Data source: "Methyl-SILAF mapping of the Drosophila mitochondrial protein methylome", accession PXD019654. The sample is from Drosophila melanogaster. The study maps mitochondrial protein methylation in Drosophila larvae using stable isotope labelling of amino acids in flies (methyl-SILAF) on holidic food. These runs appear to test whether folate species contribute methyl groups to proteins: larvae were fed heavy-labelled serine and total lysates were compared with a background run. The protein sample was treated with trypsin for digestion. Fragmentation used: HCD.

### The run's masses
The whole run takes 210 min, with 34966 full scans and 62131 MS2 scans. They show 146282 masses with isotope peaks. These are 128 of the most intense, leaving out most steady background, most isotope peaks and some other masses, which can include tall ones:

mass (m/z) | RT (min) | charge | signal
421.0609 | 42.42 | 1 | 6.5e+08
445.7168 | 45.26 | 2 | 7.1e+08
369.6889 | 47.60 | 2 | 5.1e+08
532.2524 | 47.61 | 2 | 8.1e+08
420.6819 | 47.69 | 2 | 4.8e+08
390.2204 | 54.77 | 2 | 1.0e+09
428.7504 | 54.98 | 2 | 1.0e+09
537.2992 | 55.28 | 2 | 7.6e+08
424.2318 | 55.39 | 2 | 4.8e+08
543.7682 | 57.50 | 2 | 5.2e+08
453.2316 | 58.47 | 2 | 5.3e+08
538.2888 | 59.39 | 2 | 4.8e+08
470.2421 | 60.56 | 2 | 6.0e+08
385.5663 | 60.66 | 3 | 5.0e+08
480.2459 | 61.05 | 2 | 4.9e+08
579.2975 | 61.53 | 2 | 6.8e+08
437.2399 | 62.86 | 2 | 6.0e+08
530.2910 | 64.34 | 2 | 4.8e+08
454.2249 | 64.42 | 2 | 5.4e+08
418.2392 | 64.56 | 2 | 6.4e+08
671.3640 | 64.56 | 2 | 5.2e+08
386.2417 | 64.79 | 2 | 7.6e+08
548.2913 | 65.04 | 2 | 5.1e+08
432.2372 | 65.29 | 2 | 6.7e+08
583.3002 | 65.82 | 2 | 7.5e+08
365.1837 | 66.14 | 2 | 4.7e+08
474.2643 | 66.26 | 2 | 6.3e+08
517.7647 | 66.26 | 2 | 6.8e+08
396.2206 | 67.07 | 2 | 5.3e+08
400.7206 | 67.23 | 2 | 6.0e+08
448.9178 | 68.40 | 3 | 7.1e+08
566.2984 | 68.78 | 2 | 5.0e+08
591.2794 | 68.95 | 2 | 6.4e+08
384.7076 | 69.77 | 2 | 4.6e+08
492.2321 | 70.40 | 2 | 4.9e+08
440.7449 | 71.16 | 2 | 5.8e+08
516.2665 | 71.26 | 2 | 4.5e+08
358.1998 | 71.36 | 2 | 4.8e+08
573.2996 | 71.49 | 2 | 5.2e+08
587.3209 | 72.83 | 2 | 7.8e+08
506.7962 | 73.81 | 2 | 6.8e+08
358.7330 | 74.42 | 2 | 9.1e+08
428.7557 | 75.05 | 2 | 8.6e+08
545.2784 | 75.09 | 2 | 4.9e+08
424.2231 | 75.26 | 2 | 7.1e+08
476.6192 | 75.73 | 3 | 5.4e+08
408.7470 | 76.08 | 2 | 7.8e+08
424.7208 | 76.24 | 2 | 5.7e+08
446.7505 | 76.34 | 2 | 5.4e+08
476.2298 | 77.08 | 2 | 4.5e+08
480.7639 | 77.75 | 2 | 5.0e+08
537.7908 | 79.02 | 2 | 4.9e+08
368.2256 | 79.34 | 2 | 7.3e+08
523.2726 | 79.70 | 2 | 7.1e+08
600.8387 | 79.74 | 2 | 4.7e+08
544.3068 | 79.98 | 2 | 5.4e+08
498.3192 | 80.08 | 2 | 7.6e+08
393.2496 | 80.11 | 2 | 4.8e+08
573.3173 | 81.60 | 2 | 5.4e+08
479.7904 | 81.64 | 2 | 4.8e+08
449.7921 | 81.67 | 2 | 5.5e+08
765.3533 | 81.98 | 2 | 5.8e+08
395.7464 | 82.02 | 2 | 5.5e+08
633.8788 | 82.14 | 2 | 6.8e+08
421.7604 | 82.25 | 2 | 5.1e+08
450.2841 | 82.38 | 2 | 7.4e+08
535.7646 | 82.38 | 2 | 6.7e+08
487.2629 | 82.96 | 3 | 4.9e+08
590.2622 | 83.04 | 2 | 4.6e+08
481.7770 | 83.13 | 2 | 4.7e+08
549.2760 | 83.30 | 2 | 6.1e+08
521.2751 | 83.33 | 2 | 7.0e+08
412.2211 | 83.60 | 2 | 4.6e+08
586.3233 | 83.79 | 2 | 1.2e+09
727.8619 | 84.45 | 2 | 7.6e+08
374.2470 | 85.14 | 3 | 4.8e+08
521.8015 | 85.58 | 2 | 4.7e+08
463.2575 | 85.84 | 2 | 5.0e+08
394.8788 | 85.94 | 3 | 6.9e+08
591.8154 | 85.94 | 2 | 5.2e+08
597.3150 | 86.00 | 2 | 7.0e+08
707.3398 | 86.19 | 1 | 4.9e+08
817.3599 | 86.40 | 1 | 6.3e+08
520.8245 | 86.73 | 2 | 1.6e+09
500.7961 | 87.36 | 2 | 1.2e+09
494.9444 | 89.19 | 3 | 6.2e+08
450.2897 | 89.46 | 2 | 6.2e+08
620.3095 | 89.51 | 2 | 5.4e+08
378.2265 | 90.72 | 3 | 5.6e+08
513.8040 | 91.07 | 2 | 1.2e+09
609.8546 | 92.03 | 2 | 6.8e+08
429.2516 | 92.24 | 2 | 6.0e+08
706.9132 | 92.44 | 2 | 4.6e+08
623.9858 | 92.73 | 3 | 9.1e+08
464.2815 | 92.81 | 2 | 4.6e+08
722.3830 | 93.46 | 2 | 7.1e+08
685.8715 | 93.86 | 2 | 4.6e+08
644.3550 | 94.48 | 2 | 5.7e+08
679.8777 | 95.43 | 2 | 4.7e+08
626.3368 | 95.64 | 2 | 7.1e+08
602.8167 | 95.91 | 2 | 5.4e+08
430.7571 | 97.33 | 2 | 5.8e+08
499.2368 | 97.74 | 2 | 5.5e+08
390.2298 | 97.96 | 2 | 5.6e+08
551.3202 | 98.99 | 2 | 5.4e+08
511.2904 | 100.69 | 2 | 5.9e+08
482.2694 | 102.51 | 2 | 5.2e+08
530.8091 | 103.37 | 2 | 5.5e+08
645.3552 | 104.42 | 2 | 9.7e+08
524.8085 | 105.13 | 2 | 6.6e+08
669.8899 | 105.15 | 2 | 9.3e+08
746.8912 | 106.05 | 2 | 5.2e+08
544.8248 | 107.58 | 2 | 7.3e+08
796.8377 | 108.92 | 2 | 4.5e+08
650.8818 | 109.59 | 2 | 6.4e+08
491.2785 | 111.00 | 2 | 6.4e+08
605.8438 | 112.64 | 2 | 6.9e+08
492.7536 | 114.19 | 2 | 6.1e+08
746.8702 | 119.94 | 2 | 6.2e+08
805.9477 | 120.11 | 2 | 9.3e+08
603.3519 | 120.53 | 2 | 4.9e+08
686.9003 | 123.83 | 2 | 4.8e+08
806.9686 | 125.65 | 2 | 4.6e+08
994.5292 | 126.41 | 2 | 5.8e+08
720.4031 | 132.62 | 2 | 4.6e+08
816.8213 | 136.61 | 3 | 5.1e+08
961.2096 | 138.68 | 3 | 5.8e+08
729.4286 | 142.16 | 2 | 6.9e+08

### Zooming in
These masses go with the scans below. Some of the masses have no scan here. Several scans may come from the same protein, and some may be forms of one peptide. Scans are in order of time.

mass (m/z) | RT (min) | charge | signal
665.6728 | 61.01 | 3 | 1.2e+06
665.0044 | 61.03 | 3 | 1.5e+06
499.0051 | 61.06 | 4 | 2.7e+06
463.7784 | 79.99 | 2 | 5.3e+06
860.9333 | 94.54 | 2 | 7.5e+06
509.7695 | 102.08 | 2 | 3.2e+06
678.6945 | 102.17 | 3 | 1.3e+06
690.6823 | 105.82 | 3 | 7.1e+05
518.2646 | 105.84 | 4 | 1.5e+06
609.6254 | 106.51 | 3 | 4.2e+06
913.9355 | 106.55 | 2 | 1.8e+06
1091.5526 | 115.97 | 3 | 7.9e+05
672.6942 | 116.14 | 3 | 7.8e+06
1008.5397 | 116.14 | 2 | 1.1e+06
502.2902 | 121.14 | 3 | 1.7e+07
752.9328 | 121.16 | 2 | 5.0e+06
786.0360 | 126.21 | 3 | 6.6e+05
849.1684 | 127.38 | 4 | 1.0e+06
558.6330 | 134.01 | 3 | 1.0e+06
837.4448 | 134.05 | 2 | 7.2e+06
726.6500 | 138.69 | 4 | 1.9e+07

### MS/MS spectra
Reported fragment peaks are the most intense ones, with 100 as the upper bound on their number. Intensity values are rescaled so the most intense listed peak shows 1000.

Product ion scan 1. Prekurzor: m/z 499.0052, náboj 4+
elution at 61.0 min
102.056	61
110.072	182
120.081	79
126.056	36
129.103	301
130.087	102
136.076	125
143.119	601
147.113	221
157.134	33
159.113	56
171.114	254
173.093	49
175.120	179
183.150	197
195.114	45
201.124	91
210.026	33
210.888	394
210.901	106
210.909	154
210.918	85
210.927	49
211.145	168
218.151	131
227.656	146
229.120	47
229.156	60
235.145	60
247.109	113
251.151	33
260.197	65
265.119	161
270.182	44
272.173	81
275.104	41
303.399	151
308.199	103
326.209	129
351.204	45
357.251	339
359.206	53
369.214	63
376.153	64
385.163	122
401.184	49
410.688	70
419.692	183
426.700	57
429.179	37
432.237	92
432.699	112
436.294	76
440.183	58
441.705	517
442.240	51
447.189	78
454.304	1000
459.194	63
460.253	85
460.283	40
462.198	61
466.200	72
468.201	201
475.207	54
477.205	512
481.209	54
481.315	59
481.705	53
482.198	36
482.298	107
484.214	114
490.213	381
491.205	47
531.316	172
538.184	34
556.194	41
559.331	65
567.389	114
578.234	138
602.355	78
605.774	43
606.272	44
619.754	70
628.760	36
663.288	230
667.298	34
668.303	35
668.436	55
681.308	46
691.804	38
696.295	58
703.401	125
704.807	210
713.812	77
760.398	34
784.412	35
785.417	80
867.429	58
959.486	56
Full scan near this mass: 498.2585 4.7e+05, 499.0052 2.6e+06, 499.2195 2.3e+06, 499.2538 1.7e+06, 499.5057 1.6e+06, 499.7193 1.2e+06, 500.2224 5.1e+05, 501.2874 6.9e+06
Peak annotations: 147.113 [y1], 260.197 [y2], 357.251 [y3], 454.304 [y4], 227.656 [y4^2], 567.389 [y5], 668.436 [y6], 171.114 [b2], 270.182 [b3], 867.429 [b8], 605.774 [b11^2], 663.288 [b12^2], 713.812 [b13^2], 129.103 [y1-H2O], 130.087 [y1-NH3], 436.294 [y4-H2O], 326.209 [y6-NH3^2], 704.807 [b13-H2O^2], 143.119 [a2], 308.199 [internal LPP], 102.056 [immonium E], 110.072 [immonium H], 606.272 [b11^2+i]
Proposed sequence: AVVEHHGHDNNDTLPPLK
Probability: 99%
From: [Pyruvate dehydrogenase (acetyl-transferring)] kinase, mitochondrial (Pdk, P91622)

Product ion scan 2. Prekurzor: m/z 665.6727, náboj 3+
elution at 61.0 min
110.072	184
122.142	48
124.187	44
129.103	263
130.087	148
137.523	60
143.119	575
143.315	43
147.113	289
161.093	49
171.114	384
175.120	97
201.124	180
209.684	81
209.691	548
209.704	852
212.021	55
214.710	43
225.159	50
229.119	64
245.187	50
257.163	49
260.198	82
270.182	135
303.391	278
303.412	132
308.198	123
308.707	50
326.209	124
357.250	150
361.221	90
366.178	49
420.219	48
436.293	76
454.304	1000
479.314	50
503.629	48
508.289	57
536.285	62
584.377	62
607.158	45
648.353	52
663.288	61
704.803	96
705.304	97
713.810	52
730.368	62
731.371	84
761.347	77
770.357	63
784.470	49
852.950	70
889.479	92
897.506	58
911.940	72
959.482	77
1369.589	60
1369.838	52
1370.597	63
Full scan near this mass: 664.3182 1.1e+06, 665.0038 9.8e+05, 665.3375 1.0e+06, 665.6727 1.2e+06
Peak annotations: 147.113 [y1], 260.198 [y2], 357.250 [y3], 454.304 [y4], 897.506 [y8], 911.940 [y16^2], 171.114 [b2], 270.182 [b3], 536.285 [b5], 730.368 [b7], 663.288 [b12^2], 713.810 [b13^2], 770.357 [b14^2], 129.103 [y1-H2O], 130.087 [y1-NH3], 436.293 [y4-H2O], 326.209 [y6-NH3^2], 704.803 [b13-H2O^2], 705.304 [b13-NH3^2], 761.347 [b14-H2O^2], 143.119 [a2], 508.289 [a5], 201.124 [internal VE-CO], 229.119 [internal VE], 308.198 [internal LPP], 366.178 [internal VEH], 110.072 [immonium H], 731.371 [b7+i]
Proposed sequence: AVVEHHGHDNNDTLPPLK picked at isotope +2
Probability: 99%
From: [Pyruvate dehydrogenase (acetyl-transferring)] kinase, mitochondrial (Pdk, P91622)

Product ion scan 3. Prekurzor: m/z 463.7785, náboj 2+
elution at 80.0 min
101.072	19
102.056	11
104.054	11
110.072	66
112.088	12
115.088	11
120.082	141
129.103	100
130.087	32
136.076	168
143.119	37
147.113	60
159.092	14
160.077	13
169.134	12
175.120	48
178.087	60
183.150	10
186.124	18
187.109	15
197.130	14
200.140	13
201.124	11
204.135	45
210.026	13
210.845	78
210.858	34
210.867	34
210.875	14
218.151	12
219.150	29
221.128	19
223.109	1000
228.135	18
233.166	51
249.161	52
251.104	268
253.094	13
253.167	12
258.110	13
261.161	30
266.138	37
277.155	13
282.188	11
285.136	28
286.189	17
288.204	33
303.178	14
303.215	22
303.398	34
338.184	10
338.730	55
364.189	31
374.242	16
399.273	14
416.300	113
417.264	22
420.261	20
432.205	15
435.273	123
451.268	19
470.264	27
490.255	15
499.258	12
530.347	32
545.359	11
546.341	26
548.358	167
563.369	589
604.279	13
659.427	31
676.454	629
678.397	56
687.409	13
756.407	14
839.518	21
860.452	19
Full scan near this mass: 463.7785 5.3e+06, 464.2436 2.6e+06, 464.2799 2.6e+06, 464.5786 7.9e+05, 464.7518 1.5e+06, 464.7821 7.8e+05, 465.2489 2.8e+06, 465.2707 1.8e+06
Peak annotations: 147.113 [y1], 303.215 [y2], 416.300 [y3], 563.369 [y4], 282.188 [y4^2], 676.454 [y5], 338.730 [y5^2], 839.518 [y6], 420.261 [y6^2], 251.104 [b2], 364.189 [b3], 129.103 [y1-H2O], 130.087 [y1-NH3], 286.189 [y2-NH3], 399.273 [y3-NH3], 545.359 [y4-H2O], 546.341 [y4-NH3], 659.427 [y5-NH3], 223.109 [a2], 233.166 [internal IF-CO], 249.161 [internal YI-CO], 261.161 [internal IF], 277.155 [internal YI], 417.264 [internal FLR], 530.347 [internal IFLR], 112.088 [immonium R-NH3], 120.082 [immonium F], 136.076 [immonium Y]
Proposed sequence: SYIFLRK
Probability: 99%
From: [Pyruvate dehydrogenase (acetyl-transferring)] kinase, mitochondrial (Pdk, P91622)

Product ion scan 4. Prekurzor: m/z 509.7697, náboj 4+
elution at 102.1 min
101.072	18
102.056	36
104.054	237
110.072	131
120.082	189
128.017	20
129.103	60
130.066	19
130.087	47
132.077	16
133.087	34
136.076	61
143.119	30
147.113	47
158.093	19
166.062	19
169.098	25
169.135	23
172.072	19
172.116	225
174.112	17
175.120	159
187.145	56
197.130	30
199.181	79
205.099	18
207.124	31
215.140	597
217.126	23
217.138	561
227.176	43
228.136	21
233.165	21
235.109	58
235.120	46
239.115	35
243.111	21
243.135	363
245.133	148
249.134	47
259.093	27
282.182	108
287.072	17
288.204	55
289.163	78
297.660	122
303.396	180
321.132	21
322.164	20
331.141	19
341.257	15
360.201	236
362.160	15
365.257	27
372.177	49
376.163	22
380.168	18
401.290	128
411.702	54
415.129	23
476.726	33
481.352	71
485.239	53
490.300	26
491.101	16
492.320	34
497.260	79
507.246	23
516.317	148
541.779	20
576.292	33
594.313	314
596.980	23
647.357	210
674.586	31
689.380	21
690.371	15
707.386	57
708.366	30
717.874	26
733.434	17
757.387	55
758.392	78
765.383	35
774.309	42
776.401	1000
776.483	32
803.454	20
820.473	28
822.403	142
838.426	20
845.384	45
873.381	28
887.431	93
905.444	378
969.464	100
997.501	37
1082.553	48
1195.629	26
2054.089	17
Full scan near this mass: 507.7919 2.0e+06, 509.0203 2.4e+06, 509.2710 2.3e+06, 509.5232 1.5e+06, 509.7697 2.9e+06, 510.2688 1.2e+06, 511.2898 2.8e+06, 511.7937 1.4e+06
Peak annotations: 175.120 [y1], 289.163 [y3], 360.201 [y4], 497.260 [y5], 249.134 [y5^2], 594.313 [y6], 297.660 [y6^2], 765.383 [y8], 822.403 [y9], 411.702 [y9^2], 969.464 [y10], 485.239 [y10^2], 1082.553 [y11], 541.779 [y11^2], 1195.629 [y12], 596.980 [y17^3], 245.133 [b2], 838.426 [b7], 158.093 [y1-NH3], 476.726 [y10-NH3^2], 217.138 [a2], 376.163 [internal FGGN], 380.168 [internal NQH], 101.072 [immonium Q], 104.054 [immonium M], 110.072 [immonium H], 120.082 [immonium F]
Proposed sequence: MLINQHTLLFGGNPHAGGR picked at isotope +3
Probability: 60%
Not ruled out: MLIN(deam)QHTLLFGGNPHAGGR picked at isotope +2 - 25%; MLINQ(deam)HTLLFGGNPHAGGR picked at isotope +2 - 5%
Either deamidation, or the instrument picked a heavier isotope.
From: [Pyruvate dehydrogenase (acetyl-transferring)] kinase, mitochondrial (Pdk, P91622)

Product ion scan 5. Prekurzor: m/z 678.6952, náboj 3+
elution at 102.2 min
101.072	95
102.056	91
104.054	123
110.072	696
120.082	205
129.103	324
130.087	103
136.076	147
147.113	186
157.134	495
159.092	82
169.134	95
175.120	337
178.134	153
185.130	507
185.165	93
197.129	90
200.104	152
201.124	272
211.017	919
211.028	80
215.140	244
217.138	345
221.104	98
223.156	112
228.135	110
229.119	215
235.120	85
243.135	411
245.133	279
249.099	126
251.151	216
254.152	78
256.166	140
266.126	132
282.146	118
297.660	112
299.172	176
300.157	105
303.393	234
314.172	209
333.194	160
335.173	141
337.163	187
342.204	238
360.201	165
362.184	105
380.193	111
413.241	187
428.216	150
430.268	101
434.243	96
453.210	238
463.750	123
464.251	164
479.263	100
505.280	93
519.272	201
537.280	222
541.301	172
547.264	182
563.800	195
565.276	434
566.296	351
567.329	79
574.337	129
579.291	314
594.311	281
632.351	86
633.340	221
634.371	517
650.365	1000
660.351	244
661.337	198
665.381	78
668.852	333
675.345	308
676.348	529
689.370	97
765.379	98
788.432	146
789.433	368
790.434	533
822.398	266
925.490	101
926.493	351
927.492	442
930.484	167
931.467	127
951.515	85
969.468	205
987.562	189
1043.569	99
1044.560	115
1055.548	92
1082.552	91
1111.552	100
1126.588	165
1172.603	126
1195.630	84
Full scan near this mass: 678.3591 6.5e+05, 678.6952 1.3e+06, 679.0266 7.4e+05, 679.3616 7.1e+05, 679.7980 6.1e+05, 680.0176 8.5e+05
Peak annotations: 175.120 [y1], 360.201 [y4], 594.311 [y6], 297.660 [y6^2], 765.379 [y8], 822.398 [y9], 969.468 [y10], 1082.552 [y11], 1195.630 [y12], 245.133 [b2], 951.515 [b8], 217.138 [a2], 101.072 [immonium Q], 104.054 [immonium M], 110.072 [immonium H], 120.082 [immonium F]
Proposed sequence: MLINQHTLLFGGNPHAGGR picked at isotope +1
Probability: 90%
From: [Pyruvate dehydrogenase (acetyl-transferring)] kinase, mitochondrial (Pdk, P91622)

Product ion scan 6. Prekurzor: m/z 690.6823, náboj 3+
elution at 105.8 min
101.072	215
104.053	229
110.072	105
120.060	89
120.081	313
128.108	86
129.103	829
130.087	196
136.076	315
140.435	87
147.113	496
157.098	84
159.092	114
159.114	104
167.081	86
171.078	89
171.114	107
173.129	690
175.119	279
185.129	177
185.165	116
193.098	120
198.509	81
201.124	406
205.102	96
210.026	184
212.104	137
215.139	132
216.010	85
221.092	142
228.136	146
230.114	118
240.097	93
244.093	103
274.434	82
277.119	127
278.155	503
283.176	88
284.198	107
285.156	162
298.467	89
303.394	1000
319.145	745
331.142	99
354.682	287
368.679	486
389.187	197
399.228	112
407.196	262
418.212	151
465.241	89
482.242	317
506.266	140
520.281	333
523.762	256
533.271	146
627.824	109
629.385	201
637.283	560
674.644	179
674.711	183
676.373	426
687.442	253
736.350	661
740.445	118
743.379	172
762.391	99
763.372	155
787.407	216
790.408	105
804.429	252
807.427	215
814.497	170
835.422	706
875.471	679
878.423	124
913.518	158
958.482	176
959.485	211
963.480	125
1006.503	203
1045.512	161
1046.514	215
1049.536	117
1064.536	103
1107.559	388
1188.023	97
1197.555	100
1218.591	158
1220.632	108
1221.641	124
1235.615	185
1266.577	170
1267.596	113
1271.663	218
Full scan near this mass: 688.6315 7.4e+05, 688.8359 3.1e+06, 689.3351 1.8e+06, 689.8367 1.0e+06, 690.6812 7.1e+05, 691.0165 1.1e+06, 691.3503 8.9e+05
Peak annotations: 147.113 [y1], 278.155 [y2], 407.196 [y3], 520.281 [y4], 676.373 [y6], 804.429 [y7], 875.471 [y8], 1006.503 [y9], 1107.559 [y10], 1235.615 [y11], 637.283 [b5], 319.145 [b5^2], 736.350 [b6], 368.679 [b6^2], 835.422 [b7], 418.212 [b7^2], 963.480 [b8], 482.242 [b8^2], 1064.536 [b9], 129.103 [y1-H2O], 130.087 [y1-NH3], 389.187 [y3-H2O], 787.407 [y7-NH3], 1218.591 [y11-NH3], 1046.514 [b9-H2O], 523.762 [b9-H2O^2], 807.427 [a7], 157.098 [internal GV], 212.104 [internal QT-H2O], 228.136 [internal VQ], 230.114 [internal QT], 285.156 [internal QGV], 331.142 [internal MAQ], 399.228 [internal GVIE], 101.072 [immonium Q], 104.053 [immonium M], 110.072 [immonium H]
Proposed sequence: NRHNDVVQTMAQGVIEMK
Probability: 99%
From: [Pyruvate dehydrogenase (acetyl-transferring)] kinase, mitochondrial (Pdk, P91622)

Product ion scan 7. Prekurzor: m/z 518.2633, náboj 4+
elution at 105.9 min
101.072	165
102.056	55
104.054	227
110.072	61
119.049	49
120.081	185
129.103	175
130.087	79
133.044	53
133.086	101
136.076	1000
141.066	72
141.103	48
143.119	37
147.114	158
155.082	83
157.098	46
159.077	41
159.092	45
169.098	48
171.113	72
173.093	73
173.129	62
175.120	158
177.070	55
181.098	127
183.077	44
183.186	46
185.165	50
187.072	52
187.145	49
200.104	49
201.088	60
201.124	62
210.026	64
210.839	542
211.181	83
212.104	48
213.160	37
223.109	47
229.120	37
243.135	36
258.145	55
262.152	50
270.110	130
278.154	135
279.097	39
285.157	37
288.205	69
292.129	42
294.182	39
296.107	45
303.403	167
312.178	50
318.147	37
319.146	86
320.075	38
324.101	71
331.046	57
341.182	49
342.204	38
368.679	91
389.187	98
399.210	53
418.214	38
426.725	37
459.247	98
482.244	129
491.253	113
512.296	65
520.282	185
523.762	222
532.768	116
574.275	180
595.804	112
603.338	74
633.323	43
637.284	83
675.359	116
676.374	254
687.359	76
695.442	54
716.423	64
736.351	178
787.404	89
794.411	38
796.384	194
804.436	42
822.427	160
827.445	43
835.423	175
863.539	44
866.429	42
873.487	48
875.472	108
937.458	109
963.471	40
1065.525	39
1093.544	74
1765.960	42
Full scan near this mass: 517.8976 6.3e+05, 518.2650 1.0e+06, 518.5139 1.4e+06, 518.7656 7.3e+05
The same neutral mass as scan 6, in a different charge state and at about the same time. The peaks in common include that scan's b7^2, b8^2, y1, y2, y4, y6, y7 and y8.
Peak annotations: 147.114 [y1], 278.154 [y2], 520.282 [y4], 676.374 [y6], 804.436 [y7], 875.472 [y8], 637.284 [b5], 319.146 [b5^2], 736.351 [b6], 368.679 [b6^2], 835.423 [b7], 418.214 [b7^2], 482.244 [b8^2], 532.768 [b9^2], 129.103 [y1-H2O], 130.087 [y1-NH3], 389.187 [y3-H2O], 787.404 [y7-NH3], 523.762 [b9-H2O^2], 285.157 [internal QGV], 342.204 [internal VIE], 101.072 [immonium Q], 102.056 [immonium E], 104.054 [immonium M], 110.072 [immonium H]
Proposed sequence: NRHNDVVQTMAQGVIEMK
Probability: 99%
From: [Pyruvate dehydrogenase (acetyl-transferring)] kinase, mitochondrial (Pdk, P91622)

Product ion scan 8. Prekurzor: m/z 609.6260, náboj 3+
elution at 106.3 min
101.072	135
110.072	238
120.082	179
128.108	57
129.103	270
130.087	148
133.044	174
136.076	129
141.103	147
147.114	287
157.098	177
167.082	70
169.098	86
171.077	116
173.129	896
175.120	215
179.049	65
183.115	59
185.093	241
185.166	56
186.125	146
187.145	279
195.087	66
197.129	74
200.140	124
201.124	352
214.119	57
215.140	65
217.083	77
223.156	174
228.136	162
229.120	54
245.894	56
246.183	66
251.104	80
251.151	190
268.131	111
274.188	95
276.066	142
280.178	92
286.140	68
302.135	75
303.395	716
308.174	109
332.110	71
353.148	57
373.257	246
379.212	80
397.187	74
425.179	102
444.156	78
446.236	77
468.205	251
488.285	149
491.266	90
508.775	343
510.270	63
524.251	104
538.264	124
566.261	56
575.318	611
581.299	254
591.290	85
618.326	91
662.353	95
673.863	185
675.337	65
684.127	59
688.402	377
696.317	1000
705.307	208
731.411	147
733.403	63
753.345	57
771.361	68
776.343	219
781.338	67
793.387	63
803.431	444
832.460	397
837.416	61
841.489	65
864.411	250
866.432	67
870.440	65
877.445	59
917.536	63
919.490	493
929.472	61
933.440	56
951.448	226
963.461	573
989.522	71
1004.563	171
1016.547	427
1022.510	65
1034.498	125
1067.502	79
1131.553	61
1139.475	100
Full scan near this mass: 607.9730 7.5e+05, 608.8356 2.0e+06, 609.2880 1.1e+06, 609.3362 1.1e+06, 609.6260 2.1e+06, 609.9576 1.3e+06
Peak annotations: 175.120 [y1], 274.188 [y2], 373.257 [y3], 488.285 [y4], 575.318 [y5], 688.402 [y6], 803.431 [y7], 963.461 [y8], 1034.498 [y9], 1131.553 [y10], 251.151 [b2], 308.174 [b3], 468.205 [b4], 696.317 [b6], 397.187 [b7^2], 864.411 [b8], 1139.475 [b10], 223.156 [a2], 280.178 [a3], 302.135 [internal SDV], 444.156 [internal DPAC(cam)], 110.072 [immonium H], 133.044 [immonium C(cam)]
Proposed sequence: HIGC(cam)LDPAC(cam)DLSDVVR
Probability: 99%
From: [Pyruvate dehydrogenase (acetyl-transferring)] kinase, mitochondrial (Pdk, P91622)

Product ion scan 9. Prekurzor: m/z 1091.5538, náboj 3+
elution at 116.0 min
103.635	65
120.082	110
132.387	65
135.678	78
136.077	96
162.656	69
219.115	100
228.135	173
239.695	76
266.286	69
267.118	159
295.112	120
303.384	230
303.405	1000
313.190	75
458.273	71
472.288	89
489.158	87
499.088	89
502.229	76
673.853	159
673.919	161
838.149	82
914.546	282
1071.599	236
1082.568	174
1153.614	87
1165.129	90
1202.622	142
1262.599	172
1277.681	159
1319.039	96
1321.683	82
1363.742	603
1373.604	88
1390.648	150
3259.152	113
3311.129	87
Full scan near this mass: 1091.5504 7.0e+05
Peak annotations: 472.288 [y4], 1082.568 [y10], 1153.614 [y11], 1363.742 [y13], 1277.681 [y24^2], 295.112 [b2], 228.135 [y4-NH3^2], 313.190 [y6-NH3^2], 673.853 [y13-NH3^2], 267.118 [a2], 136.077 [immonium Y]
Proposed sequence: YMYSTAPQ(deam)PSKSDLHTVPLAGYGYGLPISR picked at isotope +2
Probability: 45%
Not ruled out: YMYSTAPQPSKSDLHTVPLAGYGYGLPISR picked at isotope +3 - 15%
Either deamidation, or the instrument picked a heavier isotope.
From: [Pyruvate dehydrogenase (acetyl-transferring)] kinase, mitochondrial (Pdk, P91622), if the peptide is right

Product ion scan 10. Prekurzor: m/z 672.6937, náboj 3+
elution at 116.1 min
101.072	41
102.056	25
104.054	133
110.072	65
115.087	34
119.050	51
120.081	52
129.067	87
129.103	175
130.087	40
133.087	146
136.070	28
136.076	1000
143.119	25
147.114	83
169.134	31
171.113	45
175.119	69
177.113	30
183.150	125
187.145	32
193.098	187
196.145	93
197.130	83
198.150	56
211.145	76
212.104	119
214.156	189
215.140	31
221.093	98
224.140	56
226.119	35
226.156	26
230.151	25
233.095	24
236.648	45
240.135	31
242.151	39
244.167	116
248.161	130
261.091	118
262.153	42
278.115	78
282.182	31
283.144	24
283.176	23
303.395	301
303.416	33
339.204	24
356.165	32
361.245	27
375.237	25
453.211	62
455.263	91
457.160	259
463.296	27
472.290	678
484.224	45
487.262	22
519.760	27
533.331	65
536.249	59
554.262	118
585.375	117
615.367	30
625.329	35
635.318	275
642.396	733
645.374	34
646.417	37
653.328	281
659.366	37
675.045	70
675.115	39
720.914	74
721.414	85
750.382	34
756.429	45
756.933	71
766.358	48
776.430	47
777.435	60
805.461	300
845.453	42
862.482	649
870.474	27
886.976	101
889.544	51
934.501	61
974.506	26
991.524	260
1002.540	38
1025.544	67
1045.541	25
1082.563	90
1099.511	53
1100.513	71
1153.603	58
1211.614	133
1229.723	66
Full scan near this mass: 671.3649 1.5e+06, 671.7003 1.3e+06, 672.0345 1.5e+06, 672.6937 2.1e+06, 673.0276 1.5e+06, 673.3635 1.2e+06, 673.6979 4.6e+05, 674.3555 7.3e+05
Peak annotations: 175.119 [y1], 262.153 [y2], 375.237 [y3], 472.290 [y4], 236.648 [y4^2], 585.375 [y5], 642.396 [y6], 805.461 [y7], 862.482 [y8], 1025.544 [y9], 1082.563 [y10], 1153.603 [y11], 453.211 [b4], 554.262 [b5], 653.328 [b6], 750.382 [b7], 934.501 [b9], 991.524 [b10], 1211.614 [b12], 455.263 [y4-NH3], 625.329 [y12-NH3^2], 536.249 [b5-H2O], 635.318 [b6-H2O], 845.453 [b8-H2O], 487.262 [b10-H2O^2], 101.072 [internal AG-CO], 129.067 [internal AG], 143.119 [internal GL-CO], 169.134 [internal VP-CO], 171.113 [internal GL], 183.150 [internal PL-CO], 193.098 [internal GY-CO], 197.130 [internal VP], 211.145 [internal PL], 221.093 [internal GY], 242.151 [internal LAG], 278.115 [internal GYG], 282.182 [internal PLA], 339.204 [internal PLAG], 110.072 [immonium H], 136.076 [immonium Y]
Proposed sequence: SDLHTVPLAGYGYGLPISR
Probability: 99%
From: [Pyruvate dehydrogenase (acetyl-transferring)] kinase, mitochondrial (Pdk, P91622)

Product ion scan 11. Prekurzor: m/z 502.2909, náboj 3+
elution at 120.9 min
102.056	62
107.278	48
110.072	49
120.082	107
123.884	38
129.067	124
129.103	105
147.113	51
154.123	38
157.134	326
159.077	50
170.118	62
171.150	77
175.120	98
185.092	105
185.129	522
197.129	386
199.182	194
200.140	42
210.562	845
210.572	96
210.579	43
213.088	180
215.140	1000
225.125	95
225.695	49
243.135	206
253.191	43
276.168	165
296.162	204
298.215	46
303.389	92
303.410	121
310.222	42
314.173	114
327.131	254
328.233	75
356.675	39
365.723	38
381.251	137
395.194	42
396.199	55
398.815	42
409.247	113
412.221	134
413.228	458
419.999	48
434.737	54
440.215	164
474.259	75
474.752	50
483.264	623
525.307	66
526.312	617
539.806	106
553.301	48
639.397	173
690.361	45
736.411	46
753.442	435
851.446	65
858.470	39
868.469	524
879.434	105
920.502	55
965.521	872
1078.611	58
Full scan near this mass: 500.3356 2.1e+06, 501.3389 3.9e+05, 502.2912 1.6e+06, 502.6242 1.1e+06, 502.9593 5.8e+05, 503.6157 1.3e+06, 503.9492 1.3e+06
Peak annotations: 175.120 [y1], 276.168 [y2], 413.228 [y3], 526.312 [y4], 639.397 [y5], 753.442 [y6], 868.469 [y7], 434.737 [y7^2], 965.521 [y8], 483.264 [y8^2], 1078.611 [y9], 539.806 [y9^2], 243.135 [b2], 314.173 [b3], 396.199 [y3-NH3], 736.411 [y6-NH3], 851.446 [y7-NH3], 474.259 [y8-H2O^2], 474.752 [y8-NH3^2], 225.125 [b2-H2O], 296.162 [b3-H2O], 409.247 [b4-H2O], 102.056 [a1], 215.140 [a2], 157.134 [internal IA-CO], 185.092 [internal PD-CO], 185.129 [internal IA], 213.088 [internal PD], 298.215 [internal IAL], 327.131 [internal PDN], 440.215 [internal LPDN], 553.301 [internal PDNLL], 690.361 [internal PDNLLH], 110.072 [immonium H]
Proposed sequence: EIALLPDNLLHTR
Probability: 99%
From: [Pyruvate dehydrogenase (acetyl-transferring)] kinase, mitochondrial (Pdk, P91622)

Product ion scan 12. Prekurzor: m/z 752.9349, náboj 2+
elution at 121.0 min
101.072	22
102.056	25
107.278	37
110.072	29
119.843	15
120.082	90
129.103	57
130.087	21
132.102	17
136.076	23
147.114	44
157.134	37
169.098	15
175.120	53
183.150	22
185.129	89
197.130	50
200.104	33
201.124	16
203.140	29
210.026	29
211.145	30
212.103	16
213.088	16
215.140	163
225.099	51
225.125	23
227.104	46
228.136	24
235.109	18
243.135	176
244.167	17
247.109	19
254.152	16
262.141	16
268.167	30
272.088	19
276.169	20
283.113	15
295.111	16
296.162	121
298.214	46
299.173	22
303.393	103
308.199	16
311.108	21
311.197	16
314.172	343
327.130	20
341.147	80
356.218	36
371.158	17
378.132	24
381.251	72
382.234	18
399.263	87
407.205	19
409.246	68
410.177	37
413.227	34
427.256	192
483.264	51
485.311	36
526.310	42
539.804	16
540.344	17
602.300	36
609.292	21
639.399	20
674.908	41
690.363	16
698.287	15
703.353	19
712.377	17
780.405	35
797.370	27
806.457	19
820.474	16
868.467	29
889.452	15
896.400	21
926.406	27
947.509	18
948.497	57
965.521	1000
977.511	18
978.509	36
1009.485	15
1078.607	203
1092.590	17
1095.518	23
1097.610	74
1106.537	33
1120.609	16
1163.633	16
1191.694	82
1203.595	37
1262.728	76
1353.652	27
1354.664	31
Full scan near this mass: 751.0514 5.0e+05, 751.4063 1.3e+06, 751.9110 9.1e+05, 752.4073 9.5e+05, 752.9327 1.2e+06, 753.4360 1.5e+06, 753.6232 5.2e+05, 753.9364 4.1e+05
Same neutral mass as scan 11, at another charge and at about the same time. Recurring here: that scan's y3, y4, y5, y7, y8, y8^2, y9 and y9^2.
Peak annotations: 175.120 [y1], 276.169 [y2], 413.227 [y3], 526.310 [y4], 639.399 [y5], 868.467 [y7], 965.521 [y8], 483.264 [y8^2], 1078.607 [y9], 539.804 [y9^2], 1191.694 [y10], 1262.728 [y11], 243.135 [b2], 314.172 [b3], 427.256 [b4], 540.344 [b5], 947.509 [y8-H2O], 948.497 [y8-NH3], 225.125 [b2-H2O], 296.162 [b3-H2O], 409.246 [b4-H2O], 102.056 [a1], 215.140 [a2], 399.263 [a4], 157.134 [internal IA-CO], 183.150 [internal LP-CO], 185.129 [internal IA], 211.145 [internal LP], 213.088 [internal PD], 228.136 [internal NL], 298.214 [internal IAL], 327.130 [internal PDN], 690.363 [internal PDNLLH], 110.072 [immonium H]
Proposed sequence: EIALLPDNLLHTR
Probability: 99%
From: [Pyruvate dehydrogenase (acetyl-transferring)] kinase, mitochondrial (Pdk, P91622)

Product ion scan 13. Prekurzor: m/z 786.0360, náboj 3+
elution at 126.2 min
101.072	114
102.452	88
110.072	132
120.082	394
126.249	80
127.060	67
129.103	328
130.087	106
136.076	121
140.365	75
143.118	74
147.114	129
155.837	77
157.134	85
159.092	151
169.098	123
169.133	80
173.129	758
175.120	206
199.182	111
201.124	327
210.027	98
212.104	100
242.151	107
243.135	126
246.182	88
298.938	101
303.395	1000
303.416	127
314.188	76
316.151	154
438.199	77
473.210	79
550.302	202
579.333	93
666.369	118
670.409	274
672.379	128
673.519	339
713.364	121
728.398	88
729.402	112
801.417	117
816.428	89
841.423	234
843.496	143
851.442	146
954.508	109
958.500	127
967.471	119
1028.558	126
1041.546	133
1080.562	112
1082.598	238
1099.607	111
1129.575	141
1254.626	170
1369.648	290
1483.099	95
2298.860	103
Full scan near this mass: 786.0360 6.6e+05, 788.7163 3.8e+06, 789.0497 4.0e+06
Peak annotations: 175.120 [y1], 550.302 [y4], 713.364 [y5], 841.423 [y6], 954.508 [y7], 1041.546 [y8], 101.072 [immonium Q], 120.082 [immonium F], 136.076 [immonium Y]
Proposed sequence: ENEGGQVDAPTESSIQYFLDR picked at isotope +1
Probability: 90%
From: [Pyruvate dehydrogenase (acetyl-transferring)] kinase, mitochondrial (Pdk, P91622)

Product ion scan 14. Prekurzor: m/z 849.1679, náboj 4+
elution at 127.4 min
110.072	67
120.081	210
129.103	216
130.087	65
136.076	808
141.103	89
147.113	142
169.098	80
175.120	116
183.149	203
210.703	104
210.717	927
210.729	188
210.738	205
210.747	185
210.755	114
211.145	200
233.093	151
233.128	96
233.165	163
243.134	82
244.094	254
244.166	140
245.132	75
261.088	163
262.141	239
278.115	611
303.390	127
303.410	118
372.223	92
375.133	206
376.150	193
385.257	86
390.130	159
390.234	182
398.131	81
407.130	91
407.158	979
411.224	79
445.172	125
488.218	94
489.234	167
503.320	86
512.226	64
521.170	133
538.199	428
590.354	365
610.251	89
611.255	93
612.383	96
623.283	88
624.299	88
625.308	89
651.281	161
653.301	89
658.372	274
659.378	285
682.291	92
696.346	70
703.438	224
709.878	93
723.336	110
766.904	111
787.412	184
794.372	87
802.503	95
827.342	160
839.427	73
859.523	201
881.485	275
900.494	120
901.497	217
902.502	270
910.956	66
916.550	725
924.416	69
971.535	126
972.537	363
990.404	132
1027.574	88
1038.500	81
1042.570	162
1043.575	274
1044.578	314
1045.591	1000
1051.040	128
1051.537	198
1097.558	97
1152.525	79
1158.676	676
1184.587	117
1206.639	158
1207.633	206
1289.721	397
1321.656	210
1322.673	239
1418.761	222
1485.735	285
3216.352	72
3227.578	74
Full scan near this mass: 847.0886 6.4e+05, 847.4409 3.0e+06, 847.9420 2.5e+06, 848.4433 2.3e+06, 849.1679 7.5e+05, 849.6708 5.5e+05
Peak annotations: 175.120 [y1], 385.257 [y3], 612.383 [y5], 881.485 [y8], 1097.558 [y10], 1184.587 [y11], 1321.656 [y12], 1051.040 [y19^2], 827.342 [b6], 990.404 [b7], 233.165 [a2], 110.072 [immonium H], 120.081 [immonium F], 136.076 [immonium Y], 1051.537 [y19^2+i]
Proposed sequence: FLC(cam)DQYYLTSPALEIQQHSSEPGDNLPIR picked at isotope +2
Probability: 85%
From: [Pyruvate dehydrogenase (acetyl-transferring)] kinase, mitochondrial (Pdk, P91622)

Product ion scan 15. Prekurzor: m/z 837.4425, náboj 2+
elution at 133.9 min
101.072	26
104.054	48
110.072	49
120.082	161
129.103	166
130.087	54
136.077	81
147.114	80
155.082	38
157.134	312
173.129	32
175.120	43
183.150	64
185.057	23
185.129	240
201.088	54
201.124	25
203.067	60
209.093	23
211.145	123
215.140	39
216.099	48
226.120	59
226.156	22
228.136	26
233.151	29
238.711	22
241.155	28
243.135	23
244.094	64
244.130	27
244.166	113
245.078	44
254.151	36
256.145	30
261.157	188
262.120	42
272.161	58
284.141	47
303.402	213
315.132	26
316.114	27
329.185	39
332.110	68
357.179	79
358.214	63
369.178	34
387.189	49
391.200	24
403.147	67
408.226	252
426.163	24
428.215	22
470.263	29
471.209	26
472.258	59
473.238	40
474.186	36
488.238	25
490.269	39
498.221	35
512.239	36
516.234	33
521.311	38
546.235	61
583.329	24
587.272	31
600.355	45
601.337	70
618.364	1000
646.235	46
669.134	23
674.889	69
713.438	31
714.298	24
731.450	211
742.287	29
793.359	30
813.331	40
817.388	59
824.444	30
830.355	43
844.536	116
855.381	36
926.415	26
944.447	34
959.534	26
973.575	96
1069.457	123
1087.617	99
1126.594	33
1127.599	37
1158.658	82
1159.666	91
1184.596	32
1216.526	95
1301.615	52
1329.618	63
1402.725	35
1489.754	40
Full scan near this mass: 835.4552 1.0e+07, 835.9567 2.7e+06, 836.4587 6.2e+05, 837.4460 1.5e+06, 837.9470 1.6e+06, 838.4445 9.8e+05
Peak annotations: 147.114 [y1], 261.157 [y2], 408.226 [y3], 521.311 [y4], 618.364 [y5], 731.450 [y6], 844.536 [y7], 973.575 [y8], 1087.617 [y9], 1158.658 [y10], 1402.725 [y12], 1489.754 [y13], 185.129 [b2], 272.161 [b3], 387.189 [b4], 516.234 [b5], 587.272 [b6], 830.355 [b8], 129.103 [y1-H2O], 130.087 [y1-NH3], 244.130 [y2-NH3], 391.200 [y3-NH3], 601.337 [y5-NH3], 254.151 [b3-H2O], 369.178 [b4-H2O], 498.221 [b5-H2O], 813.331 [b8-NH3], 926.415 [b9-NH3], 157.134 [a2], 244.166 [a3], 488.238 [a5], 173.129 [internal LS-CO], 183.150 [internal LP-CO], 185.057 [internal SD-H2O], 201.088 [internal EA], 201.124 [internal LS], 203.067 [internal SD], 211.145 [internal LP], 215.140 [internal EL-CO], 216.099 [internal NE-CO], 243.135 [internal EL], 244.094 [internal NE], 245.078 [internal DE], 262.120 [internal FN], 315.132 [internal EAN], 316.114 [internal DEA], 332.110 [internal SDE], 357.179 [internal NEL], 358.214 [internal PIF], 403.147 [internal SDEA], 428.215 [internal ANEL], 470.263 [internal NELL], 472.258 [internal PIFN], 120.082 [immonium F], 1159.666 [y10+i]
Proposed sequence: ALSDEANELLPIFNK
Probability: 99%
From: [Pyruvate dehydrogenase (acetyl-transferring)] kinase, mitochondrial (Pdk, P91622)

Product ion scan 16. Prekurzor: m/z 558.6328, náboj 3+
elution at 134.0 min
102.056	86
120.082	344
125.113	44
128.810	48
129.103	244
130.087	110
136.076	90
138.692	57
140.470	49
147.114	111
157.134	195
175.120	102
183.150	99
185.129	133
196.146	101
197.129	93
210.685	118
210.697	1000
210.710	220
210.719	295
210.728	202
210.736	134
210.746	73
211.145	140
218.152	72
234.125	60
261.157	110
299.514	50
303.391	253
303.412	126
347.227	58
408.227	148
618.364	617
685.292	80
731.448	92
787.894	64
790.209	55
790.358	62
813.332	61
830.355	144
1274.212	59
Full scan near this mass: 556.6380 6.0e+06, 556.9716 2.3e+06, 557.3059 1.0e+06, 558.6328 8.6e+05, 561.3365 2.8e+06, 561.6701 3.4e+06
Same neutral mass as scan 15, in a different charge state and at about the same time. Recurring here: that scan's b2, b8, y1, y2, y3, y5 and y6.
Peak annotations: 147.114 [y1], 261.157 [y2], 408.227 [y3], 618.364 [y5], 731.448 [y6], 185.129 [b2], 830.355 [b8], 129.103 [y1-H2O], 130.087 [y1-NH3], 813.332 [b8-NH3], 157.134 [a2], 102.056 [immonium E], 120.082 [immonium F]
Proposed sequence: ALSDEANELLPIFNK
Probability: 99%
From: [Pyruvate dehydrogenase (acetyl-transferring)] kinase, mitochondrial (Pdk, P91622)

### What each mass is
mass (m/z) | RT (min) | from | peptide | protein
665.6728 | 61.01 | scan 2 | AVVEHHGHDNNDTLPPLK picked at isotope +2 | Pdk
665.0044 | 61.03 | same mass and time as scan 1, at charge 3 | AVVEHHGHDNNDTLPPLK | Pdk
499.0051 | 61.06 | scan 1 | AVVEHHGHDNNDTLPPLK | Pdk
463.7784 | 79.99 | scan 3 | SYIFLRK | Pdk
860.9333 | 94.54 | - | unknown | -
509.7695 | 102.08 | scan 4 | MLINQHTLLFGGNPHAGGR picked at isotope +3 (uncertain) | Pdk
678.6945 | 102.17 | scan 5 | MLINQHTLLFGGNPHAGGR picked at isotope +1 | Pdk
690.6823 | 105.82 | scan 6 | NRHNDVVQTMAQGVIEMK | Pdk
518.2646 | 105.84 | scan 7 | NRHNDVVQTMAQGVIEMK | Pdk
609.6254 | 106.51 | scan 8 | HIGC(cam)LDPAC(cam)DLSDVVR | Pdk
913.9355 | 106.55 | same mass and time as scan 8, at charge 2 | HIGC(cam)LDPAC(cam)DLSDVVR | Pdk
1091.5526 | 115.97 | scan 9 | YMYSTAPQ(deam)PSKSDLHTVPLAGYGYGLPISR picked at isotope +2 (only a guess) | Pdk, if the peptide is right
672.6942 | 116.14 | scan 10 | SDLHTVPLAGYGYGLPISR | Pdk
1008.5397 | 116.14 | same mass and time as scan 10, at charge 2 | SDLHTVPLAGYGYGLPISR | Pdk
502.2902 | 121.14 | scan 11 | EIALLPDNLLHTR | Pdk
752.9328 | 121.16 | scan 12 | EIALLPDNLLHTR | Pdk
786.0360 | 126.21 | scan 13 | ENEGGQVDAPTESSIQYFLDR picked at isotope +1 | Pdk
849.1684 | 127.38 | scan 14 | FLC(cam)DQYYLTSPALEIQQHSSEPGDNLPIR picked at isotope +2 | Pdk
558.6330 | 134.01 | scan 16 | ALSDEANELLPIFNK | Pdk
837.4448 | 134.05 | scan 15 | ALSDEANELLPIFNK | Pdk
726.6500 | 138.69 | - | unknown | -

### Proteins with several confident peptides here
- Scans 1, 2, 3, 4, 5, 6, 7, 8, 10, 11, 12, 13, 14, 15 and 16: 10 peptides of [Pyruvate dehydrogenase (acetyl-transferring)] kinase, mitochondrial (Pdk, P91622). These scans cover residues 50-56, 68-80, 121-159, 169-203, 211-239, 261-278, 321-339 and 367-381 of its 413 residues. Scan 9 may belong here too.